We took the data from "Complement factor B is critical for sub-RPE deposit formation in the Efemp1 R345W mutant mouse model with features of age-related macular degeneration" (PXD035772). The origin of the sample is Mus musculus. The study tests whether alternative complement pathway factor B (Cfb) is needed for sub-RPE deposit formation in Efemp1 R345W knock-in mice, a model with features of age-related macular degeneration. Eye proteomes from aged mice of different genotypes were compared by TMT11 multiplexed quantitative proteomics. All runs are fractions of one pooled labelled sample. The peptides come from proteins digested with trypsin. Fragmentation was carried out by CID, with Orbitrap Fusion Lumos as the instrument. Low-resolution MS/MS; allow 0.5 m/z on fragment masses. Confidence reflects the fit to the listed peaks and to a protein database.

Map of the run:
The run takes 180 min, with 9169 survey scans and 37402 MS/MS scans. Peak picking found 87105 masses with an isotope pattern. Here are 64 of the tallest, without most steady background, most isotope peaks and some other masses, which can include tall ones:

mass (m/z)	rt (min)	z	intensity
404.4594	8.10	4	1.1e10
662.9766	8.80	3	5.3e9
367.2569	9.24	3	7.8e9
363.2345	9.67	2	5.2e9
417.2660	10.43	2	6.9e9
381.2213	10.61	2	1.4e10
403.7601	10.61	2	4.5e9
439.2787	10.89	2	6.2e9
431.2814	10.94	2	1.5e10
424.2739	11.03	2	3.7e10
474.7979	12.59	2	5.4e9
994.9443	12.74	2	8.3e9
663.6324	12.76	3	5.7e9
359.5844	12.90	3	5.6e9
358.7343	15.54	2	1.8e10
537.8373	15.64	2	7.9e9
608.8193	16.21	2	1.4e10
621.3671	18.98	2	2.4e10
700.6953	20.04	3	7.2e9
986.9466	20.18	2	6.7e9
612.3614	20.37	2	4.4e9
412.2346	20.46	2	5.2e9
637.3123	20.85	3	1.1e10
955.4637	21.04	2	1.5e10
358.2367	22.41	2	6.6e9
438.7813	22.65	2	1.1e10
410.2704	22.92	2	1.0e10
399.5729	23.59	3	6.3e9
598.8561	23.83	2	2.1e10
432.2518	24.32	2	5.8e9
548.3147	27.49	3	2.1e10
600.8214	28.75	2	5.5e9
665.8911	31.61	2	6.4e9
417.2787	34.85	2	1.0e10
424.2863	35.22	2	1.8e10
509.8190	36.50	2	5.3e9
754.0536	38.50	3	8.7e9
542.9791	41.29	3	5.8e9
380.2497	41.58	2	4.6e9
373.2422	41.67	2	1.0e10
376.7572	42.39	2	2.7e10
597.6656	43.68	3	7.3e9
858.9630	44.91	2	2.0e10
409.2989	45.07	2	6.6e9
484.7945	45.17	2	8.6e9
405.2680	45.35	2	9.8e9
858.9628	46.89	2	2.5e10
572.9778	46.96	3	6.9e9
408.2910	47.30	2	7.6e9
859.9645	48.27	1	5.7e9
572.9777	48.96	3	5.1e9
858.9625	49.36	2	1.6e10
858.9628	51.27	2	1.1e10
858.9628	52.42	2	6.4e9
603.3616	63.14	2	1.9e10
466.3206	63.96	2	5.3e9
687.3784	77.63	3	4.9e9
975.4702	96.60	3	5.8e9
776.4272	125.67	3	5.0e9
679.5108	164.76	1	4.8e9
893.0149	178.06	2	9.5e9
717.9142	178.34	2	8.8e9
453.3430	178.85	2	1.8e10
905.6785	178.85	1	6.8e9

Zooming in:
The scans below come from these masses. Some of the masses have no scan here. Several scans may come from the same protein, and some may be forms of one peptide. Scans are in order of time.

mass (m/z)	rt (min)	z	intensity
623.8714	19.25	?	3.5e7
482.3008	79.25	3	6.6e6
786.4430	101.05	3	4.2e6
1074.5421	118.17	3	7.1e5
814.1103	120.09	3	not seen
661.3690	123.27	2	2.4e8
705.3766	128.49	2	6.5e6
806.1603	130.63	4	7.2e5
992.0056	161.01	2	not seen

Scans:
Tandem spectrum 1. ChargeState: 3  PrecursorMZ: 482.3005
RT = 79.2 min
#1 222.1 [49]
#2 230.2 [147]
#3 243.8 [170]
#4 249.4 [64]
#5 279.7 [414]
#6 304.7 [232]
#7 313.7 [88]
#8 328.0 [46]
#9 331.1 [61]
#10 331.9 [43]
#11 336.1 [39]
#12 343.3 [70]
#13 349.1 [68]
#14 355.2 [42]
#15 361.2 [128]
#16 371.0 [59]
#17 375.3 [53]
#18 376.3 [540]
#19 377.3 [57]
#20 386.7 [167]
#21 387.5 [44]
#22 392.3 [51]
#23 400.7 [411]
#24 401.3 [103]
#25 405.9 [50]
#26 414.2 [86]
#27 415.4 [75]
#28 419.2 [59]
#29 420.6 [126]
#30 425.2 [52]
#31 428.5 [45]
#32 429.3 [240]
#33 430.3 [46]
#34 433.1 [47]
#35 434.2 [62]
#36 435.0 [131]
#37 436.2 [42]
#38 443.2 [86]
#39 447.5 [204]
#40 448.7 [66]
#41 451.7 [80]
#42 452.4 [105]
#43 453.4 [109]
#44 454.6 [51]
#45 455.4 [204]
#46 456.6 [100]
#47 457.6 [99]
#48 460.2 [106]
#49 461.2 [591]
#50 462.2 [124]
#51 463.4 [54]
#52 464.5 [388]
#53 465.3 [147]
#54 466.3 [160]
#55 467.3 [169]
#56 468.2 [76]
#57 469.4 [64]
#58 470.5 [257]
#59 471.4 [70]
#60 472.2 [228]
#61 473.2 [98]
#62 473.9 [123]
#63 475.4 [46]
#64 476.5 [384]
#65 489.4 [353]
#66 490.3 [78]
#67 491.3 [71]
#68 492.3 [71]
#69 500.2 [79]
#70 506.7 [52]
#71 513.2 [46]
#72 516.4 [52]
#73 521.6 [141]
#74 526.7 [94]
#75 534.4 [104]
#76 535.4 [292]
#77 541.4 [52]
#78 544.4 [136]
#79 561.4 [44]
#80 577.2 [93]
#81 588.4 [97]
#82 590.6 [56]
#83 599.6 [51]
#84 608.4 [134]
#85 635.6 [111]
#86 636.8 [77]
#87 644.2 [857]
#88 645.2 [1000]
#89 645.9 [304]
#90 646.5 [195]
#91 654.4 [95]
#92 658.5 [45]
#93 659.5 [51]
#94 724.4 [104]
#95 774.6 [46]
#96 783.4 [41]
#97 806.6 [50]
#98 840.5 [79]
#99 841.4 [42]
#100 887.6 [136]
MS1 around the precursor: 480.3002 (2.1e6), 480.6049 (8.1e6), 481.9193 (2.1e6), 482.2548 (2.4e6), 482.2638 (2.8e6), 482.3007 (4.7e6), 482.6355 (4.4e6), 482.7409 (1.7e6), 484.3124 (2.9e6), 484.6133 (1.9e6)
Matched peaks: 376.3 = y1; 489.4 = y2; 588.4 = y3; 645.2 = y4; 774.6 = y5; 887.6 = y6; 443.2 = b2; 279.7 = b3^2; 400.7 = b5^2; 429.3 = b6^2; 535.4 = b8^2; 476.5 = precursor-H2O^3; 377.3 = y1 M+1; 490.3 = y2 M+1
Likeliest peptide: (tmt)-GRDIEGVIK(tmt)
Est. probability: 0.99
Not ruled out: none

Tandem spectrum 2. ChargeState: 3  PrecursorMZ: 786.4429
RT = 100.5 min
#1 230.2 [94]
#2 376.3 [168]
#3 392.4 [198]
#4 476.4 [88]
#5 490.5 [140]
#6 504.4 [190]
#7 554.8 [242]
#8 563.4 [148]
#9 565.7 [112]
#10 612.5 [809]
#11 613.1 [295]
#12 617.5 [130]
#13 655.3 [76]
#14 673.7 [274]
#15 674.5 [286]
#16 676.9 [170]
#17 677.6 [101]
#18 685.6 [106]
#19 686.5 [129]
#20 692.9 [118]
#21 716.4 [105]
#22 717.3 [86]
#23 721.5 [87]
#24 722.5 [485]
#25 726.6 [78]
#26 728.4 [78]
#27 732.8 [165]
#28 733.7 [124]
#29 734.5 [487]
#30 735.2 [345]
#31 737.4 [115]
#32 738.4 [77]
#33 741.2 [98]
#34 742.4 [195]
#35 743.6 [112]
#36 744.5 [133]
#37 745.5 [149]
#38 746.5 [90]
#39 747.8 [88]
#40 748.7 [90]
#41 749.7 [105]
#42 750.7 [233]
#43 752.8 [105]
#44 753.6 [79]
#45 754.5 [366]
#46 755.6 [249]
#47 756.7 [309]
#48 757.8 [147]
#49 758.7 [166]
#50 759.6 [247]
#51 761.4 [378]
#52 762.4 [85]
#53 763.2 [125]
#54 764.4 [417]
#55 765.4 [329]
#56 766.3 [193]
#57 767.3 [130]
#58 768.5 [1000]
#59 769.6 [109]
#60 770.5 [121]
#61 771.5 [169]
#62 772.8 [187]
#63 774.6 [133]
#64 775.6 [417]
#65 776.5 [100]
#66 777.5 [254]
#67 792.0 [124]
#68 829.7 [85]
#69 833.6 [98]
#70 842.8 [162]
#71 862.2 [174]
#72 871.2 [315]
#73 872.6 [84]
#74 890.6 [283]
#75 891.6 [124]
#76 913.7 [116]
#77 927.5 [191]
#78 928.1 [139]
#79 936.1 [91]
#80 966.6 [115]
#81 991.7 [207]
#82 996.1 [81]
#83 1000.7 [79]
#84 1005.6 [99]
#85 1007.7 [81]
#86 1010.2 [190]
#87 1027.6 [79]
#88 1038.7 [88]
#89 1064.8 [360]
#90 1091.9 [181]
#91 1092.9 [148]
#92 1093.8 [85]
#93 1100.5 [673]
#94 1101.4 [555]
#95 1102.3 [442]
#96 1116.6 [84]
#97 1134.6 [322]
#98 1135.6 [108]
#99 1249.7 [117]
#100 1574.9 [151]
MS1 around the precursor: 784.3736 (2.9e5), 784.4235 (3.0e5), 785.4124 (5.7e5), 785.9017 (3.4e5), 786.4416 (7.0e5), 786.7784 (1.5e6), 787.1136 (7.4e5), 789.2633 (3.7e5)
Matched peaks: 376.3 = y1; 504.4 = y2; 617.5 = y3; 674.5 = y4; 775.6 = y5; 890.6 = y6; 1005.6 = y7; 1134.6 = y8; 1249.7 = y9; 1574.9 = y12; 966.6 = y13^2; 392.4 = b3^2; 490.5 = b5^2; 612.5 = b7^2; 676.9 = b8^2; 734.5 = b9^2; 792.0 = b10^2; 842.8 = b11^2; 871.2 = b12^2; 927.5 = b13^2; 991.7 = b14^2; 872.6 = y6-H2O; 833.6 = b11-H2O^2; 862.2 = b12-H2O^2; 776.5 = y5 M+1; 891.6 = y6 M+1; 1135.6 = y8 M+1
Likeliest peptide: (tmt)-PVK(tmt)PVEDEDDTGLQK(tmt)
Est. probability: 0.99
Not ruled out: none

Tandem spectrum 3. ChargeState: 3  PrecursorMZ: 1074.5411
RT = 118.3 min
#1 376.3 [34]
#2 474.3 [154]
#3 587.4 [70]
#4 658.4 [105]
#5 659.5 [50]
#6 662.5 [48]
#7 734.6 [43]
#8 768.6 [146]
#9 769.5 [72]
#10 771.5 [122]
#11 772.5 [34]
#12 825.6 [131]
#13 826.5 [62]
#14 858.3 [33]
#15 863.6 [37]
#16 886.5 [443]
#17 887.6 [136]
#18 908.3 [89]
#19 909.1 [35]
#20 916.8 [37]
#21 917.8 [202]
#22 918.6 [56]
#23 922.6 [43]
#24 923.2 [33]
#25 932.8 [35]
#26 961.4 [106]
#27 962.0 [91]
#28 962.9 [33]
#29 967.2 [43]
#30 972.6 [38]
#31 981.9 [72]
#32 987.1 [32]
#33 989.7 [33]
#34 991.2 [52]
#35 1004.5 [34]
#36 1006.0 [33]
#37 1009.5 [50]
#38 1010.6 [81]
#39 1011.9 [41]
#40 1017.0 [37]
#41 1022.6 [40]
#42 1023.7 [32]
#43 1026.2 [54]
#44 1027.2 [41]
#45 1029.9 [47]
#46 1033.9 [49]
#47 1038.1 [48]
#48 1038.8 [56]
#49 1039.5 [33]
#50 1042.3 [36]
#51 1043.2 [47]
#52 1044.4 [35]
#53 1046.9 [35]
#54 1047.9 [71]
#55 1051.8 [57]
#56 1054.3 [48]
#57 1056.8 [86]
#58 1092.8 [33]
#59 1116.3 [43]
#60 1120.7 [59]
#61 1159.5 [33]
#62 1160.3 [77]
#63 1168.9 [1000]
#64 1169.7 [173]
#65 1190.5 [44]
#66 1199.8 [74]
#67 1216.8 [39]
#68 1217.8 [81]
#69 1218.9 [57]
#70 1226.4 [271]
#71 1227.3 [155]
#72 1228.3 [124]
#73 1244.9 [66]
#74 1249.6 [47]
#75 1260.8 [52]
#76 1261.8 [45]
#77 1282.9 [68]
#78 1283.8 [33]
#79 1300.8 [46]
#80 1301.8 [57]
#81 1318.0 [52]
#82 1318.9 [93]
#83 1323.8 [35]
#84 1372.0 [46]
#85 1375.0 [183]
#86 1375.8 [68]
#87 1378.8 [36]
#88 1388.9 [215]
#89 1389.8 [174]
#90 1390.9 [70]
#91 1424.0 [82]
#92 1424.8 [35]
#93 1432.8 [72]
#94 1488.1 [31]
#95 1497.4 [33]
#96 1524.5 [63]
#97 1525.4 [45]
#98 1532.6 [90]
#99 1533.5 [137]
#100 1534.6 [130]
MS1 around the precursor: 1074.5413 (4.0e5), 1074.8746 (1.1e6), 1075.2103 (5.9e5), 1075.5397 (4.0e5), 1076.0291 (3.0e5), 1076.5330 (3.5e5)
Matched peaks: 376.3 = y1; 734.6 = y4; 863.6 = y5; 1120.7 = y7; 1249.6 = y8; 1378.8 = y9; 961.4 = y12^2; 1026.2 = y13^2; 1168.9 = y16^2; 1226.4 = y17^2; 1375.0 = y20^2; 474.3 = b2; 587.4 = b3; 658.4 = b4; 771.5 = b5; 886.5 = b6; 1300.8 = b10; 922.6 = b13^2; 987.1 = b14^2; 1051.8 = b15^2; 1424.0 = b21^2; 659.5 = b4 M+1; 772.5 = b5 M+1; 887.6 = b6 M+1
Likeliest peptide: (tmt)-EDIAIN(deam)GEVEGK(tmt)EEEEQETQEK(tmt)
Est. probability: 0.98
Not ruled out: none

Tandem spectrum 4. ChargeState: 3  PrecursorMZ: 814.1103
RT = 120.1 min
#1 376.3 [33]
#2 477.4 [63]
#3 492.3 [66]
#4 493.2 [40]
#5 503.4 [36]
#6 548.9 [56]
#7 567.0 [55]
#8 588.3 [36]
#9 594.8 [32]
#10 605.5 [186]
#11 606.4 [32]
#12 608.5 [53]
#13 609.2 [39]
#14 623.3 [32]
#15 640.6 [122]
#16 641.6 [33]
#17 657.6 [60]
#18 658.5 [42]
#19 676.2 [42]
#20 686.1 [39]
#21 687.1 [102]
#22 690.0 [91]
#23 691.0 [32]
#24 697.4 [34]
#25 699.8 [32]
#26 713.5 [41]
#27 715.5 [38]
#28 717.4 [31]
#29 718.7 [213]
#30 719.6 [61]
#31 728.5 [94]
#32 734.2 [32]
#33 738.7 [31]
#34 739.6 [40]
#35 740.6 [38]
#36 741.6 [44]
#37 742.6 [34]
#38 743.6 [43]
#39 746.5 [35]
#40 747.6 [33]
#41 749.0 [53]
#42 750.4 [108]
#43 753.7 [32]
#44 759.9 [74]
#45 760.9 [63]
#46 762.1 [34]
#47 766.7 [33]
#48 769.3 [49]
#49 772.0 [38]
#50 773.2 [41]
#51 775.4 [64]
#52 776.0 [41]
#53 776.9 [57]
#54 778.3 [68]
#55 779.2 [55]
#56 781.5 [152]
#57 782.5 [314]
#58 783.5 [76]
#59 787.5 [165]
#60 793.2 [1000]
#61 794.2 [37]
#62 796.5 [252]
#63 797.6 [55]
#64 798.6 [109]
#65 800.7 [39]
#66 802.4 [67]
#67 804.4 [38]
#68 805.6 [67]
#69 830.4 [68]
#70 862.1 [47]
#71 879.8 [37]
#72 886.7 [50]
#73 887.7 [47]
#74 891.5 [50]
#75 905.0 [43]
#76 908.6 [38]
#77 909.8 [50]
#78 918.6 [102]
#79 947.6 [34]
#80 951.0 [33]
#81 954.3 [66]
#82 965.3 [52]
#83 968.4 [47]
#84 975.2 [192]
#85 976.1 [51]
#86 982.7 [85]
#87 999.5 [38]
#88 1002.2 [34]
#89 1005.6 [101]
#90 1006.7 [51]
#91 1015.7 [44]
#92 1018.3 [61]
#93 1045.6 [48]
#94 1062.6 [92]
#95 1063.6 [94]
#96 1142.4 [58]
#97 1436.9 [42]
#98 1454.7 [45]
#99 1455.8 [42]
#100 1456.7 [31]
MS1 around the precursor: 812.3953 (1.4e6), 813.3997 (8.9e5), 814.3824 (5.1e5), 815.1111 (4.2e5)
Matched peaks: 376.3 = y1; 477.4 = y2; 605.5 = y3; 908.6 = y5; 1005.6 = y6; 1062.6 = y7; 947.6 = b6; 640.6 = b9^2; 690.0 = b10^2; 918.6 = b14^2; 982.7 = b15^2; 718.7 = y4 or b11^2; 606.4 = y3 M+1; 1006.7 = y6 M+1
Likeliest peptide: (tmt)-RQFASQANM(ox)VGPW(kyn)IQTK(tmt)
Est. probability: 0.90
Not ruled out: none

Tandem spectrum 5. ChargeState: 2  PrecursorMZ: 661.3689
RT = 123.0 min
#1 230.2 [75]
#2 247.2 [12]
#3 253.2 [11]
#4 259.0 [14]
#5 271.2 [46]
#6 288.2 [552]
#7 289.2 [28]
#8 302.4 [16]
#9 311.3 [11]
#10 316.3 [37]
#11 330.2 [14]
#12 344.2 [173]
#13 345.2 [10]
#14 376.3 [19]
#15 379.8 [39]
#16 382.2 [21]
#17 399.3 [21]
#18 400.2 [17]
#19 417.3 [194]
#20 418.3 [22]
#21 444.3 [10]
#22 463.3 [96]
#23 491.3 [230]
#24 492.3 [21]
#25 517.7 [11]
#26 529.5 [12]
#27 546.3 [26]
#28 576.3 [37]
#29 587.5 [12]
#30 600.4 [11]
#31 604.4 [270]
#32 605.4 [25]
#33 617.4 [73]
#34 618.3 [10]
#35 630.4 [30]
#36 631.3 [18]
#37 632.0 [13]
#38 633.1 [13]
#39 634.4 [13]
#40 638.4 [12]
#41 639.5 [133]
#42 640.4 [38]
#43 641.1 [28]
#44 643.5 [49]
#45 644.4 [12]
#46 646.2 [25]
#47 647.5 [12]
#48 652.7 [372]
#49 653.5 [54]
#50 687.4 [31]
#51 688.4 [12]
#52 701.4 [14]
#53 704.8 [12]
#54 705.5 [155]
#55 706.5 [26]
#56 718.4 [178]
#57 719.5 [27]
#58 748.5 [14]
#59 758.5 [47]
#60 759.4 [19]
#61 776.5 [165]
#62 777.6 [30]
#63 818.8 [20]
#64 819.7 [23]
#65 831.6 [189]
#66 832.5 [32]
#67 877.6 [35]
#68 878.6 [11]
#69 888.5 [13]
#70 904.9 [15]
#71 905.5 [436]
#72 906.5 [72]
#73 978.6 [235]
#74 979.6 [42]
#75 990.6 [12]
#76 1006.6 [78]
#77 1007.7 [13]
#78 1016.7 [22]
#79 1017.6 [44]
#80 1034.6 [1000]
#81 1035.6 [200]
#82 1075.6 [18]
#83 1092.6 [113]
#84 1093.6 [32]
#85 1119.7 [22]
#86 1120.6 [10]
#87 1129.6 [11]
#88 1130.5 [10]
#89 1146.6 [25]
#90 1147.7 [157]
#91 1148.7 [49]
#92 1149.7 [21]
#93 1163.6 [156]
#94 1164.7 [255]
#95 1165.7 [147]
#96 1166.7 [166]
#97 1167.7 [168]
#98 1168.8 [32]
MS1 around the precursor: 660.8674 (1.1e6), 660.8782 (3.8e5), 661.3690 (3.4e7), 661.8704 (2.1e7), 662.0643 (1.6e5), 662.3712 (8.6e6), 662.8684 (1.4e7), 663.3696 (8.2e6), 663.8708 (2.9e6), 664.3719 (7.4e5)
Matched peaks: 288.2 = y2; 417.3 = y3; 546.3 = y4; 617.4 = y5; 718.4 = y6; 831.6 = y7; 978.6 = y8; 344.2 = b1; 491.3 = b2; 604.4 = b3; 705.5 = b4; 776.5 = b5; 905.5 = b6; 1034.6 = b7; 1147.7 = b8; 271.2 = y2-NH3; 399.3 = y3-H2O; 687.4 = b4-H2O; 758.5 = b5-H2O; 1016.7 = b7-H2O; 1017.6 = b7-NH3; 316.3 = a1; 463.3 = a2; 576.3 = a3; 877.6 = a6; 1006.6 = a7; 1119.7 = a8; 652.7 = precursor-H2O^2; 418.3 = y3 M+1; 492.3 = b2 M+1; 605.4 = b3 M+1; 618.3 = y5 M+1; 706.5 = b4 M+1; 719.5 = y6 M+1; 777.6 = b5 M+1; 832.5 = y7 M+1; 906.5 = b6 M+1; 979.6 = y8 M+1; 1035.6 = b7 M+1; 1148.7 = b8 M+1
Likeliest peptide: (tmt)-NFITAEELR
Est. probability: 0.99
Not ruled out: none

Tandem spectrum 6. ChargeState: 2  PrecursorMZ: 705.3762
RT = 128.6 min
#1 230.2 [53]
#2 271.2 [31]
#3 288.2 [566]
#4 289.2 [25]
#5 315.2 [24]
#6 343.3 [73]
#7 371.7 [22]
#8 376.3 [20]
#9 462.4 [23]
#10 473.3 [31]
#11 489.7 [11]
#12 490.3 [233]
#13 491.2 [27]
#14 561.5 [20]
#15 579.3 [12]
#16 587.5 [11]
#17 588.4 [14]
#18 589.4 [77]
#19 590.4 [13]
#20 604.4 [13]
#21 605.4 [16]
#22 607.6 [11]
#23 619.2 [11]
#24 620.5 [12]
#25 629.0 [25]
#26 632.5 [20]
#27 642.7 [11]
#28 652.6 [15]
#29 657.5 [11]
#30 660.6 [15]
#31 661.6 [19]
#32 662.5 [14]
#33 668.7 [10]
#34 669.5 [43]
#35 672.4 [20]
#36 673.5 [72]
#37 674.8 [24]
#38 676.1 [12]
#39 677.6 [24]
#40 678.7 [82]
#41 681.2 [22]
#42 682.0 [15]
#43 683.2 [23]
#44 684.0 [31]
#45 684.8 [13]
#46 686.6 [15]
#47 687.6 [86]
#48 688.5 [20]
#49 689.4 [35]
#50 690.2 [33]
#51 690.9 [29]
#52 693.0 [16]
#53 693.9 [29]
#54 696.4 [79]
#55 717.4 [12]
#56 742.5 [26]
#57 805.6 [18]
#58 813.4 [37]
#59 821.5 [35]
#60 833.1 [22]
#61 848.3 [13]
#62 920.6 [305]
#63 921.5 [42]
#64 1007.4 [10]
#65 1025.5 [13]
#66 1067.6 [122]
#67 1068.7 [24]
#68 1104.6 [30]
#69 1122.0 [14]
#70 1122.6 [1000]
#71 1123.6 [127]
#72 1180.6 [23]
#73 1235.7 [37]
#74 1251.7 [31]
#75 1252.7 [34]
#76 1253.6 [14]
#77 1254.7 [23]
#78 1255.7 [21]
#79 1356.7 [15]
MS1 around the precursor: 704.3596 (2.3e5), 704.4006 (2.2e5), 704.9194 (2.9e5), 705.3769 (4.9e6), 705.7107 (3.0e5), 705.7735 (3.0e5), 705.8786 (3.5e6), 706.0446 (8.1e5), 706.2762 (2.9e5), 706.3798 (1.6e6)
Matched peaks: 288.2 = y2; 821.5 = y7; 1067.6 = y9; 343.3 = b1; 589.4 = b3; 1122.6 = b8; 1235.7 = b9; 271.2 = y2-NH3; 473.3 = y4-NH3; 689.4 = y6-NH3; 1104.6 = b8-H2O; 315.2 = a1; 462.4 = a2; 561.5 = a3; 490.3 = y4 or b2; 920.6 = y8 or b6; 696.4 = precursor-H2O^2; 590.4 = b3 M+1; 1068.7 = y9 M+1; 1123.6 = b8 M+1
Likeliest peptide: (tmt)-IFVDTDSDIR
Est. probability: 0.99
Not ruled out: none

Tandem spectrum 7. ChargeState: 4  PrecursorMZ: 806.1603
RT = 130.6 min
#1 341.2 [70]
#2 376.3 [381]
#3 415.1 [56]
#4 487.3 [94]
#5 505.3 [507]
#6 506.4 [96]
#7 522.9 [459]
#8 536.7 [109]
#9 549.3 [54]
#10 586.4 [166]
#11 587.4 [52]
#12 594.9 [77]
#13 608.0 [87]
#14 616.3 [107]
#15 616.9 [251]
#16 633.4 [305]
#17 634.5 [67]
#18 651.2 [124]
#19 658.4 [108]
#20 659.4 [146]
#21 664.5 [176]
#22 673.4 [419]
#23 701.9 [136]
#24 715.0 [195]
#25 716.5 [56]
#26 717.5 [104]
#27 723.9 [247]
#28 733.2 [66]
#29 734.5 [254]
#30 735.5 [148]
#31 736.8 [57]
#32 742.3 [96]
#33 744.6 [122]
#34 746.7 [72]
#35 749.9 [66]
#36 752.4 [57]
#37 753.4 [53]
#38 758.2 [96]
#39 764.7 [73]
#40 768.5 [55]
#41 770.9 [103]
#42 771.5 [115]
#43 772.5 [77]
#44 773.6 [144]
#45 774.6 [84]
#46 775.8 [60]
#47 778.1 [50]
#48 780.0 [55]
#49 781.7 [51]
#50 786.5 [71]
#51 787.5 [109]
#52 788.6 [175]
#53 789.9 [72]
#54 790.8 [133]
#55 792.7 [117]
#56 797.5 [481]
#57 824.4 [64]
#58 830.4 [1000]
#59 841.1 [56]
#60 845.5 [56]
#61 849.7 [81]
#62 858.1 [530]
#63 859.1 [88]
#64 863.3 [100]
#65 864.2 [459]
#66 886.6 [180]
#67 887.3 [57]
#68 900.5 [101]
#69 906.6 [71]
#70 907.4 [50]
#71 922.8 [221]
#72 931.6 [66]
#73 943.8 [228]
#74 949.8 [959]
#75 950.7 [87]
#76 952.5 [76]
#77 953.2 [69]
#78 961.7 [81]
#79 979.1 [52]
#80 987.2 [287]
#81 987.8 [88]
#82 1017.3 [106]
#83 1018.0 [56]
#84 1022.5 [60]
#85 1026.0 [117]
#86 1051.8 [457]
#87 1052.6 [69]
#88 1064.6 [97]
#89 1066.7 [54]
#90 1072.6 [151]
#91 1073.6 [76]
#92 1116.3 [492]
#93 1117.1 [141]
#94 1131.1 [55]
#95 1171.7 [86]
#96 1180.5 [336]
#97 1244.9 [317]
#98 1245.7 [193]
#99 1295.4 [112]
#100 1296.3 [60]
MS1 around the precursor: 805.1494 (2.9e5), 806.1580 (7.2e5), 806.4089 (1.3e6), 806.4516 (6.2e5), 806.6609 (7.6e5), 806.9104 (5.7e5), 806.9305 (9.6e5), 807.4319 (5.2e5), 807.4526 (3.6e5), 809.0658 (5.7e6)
The same neutral mass as scan 3, in a different charge state, but 12 min later. Shared peaks include that scan's b13^2, b14^2, b15^2, y1, y4, y5, y12^2 and y13^2.
Matched peaks: 376.3 = y1; 505.3 = y2; 633.4 = y3; 734.5 = y4; 863.3 = y5; 961.7 = y12^2; 1026.0 = y13^2; 658.4 = b4; 771.5 = b5; 886.6 = b6; 1072.6 = b8; 1171.7 = b9; 858.1 = b12^2; 922.8 = b13^2; 987.2 = b14^2; 1051.8 = b15^2; 1116.3 = b16^2; 1180.5 = b17^2; 1244.9 = b18^2; 1295.4 = b19^2; 716.5 = y4-H2O; 845.5 = y5-H2O; 717.5 = y4-NH3 or y14^3; 506.4 = y2 M+1; 634.5 = y3 M+1; 735.5 = y4 M+1; 1073.6 = b8 M+1
Likeliest peptide: (tmt)-EDIAIN(deam)GEVEGK(tmt)EEEEQETQEK(tmt)
Est. probability: 0.95
Not ruled out: none

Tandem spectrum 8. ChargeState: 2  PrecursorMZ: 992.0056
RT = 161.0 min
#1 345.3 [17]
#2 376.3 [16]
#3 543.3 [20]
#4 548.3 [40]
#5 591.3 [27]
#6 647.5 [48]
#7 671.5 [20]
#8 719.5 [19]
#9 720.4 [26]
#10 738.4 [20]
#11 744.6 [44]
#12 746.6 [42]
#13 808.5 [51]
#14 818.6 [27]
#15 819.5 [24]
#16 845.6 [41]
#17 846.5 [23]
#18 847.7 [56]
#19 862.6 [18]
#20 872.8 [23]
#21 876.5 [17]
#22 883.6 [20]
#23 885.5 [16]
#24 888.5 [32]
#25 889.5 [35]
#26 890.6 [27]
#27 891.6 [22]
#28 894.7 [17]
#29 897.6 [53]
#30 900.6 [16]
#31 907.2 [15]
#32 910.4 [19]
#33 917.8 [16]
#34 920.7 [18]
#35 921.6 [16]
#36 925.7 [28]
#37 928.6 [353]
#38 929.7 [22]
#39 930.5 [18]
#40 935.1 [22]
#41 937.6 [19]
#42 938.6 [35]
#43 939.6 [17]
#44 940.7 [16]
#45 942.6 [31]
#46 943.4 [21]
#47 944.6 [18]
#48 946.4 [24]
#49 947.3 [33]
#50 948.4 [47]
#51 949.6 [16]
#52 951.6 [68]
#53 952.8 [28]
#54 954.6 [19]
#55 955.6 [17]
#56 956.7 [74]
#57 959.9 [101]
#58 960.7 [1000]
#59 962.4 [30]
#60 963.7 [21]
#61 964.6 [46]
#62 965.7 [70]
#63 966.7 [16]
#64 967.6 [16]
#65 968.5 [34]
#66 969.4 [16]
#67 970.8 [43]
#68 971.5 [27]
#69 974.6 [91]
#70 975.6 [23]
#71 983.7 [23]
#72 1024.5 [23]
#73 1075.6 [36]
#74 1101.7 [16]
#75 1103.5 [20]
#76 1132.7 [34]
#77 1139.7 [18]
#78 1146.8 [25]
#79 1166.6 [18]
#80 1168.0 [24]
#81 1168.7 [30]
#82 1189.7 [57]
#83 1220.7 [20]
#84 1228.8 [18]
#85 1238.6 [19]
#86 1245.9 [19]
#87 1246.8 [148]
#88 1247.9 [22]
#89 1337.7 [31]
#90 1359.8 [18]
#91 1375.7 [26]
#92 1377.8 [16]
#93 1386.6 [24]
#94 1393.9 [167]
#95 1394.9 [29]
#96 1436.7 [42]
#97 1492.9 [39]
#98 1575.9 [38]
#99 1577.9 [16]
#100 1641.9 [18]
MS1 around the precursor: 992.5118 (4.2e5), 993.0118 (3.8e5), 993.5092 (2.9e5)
Matched peaks: 738.4 = y6; 818.6 = b5; 889.5 = b6; 960.7 = b7; 1146.8 = b9; 720.4 = y6-H2O; 948.4 = y8-H2O; 942.6 = b7-H2O
Likeliest peptide: (tmt)-LAEQFAAGEVLTDM(ox)SR
Est. probability: 0.90
Not ruled out: none

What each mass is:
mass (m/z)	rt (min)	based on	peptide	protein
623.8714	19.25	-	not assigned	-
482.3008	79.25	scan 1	(tmt)-GRDIEGVIK(tmt)	Uckl1
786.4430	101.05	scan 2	(tmt)-PVK(tmt)PVEDEDDTGLQK(tmt)	Pcdh1
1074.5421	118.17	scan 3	(tmt)-EDIAIN(deam)GEVEGK(tmt)EEEEQETQEK(tmt)	Nefm
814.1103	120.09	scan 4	(tmt)-RQFASQANM(ox)VGPW(kyn)IQTK(tmt)	Actn4
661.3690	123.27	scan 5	(tmt)-NFITAEELR	Actn4
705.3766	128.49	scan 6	(tmt)-IFVDTDSDIR	Uckl1
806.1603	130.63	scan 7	(tmt)-EDIAIN(deam)GEVEGK(tmt)EEEEQETQEK(tmt)	Nefm
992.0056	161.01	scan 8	(tmt)-LAEQFAAGEVLTDM(ox)SR	Vrk1

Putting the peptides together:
- Scans 1 and 6: 2 peptides of Uridine-cytidine kinase-like 1 (Uckl1, Q91YL3). These scans cover residues 224-233 and 246-254 of its 548 residues.
- Scans 4 and 5: 2 peptides of Alpha-actinin-4 (Actn4, P57780). These scans cover residues 653-669 and 861-869 of its 912 residues.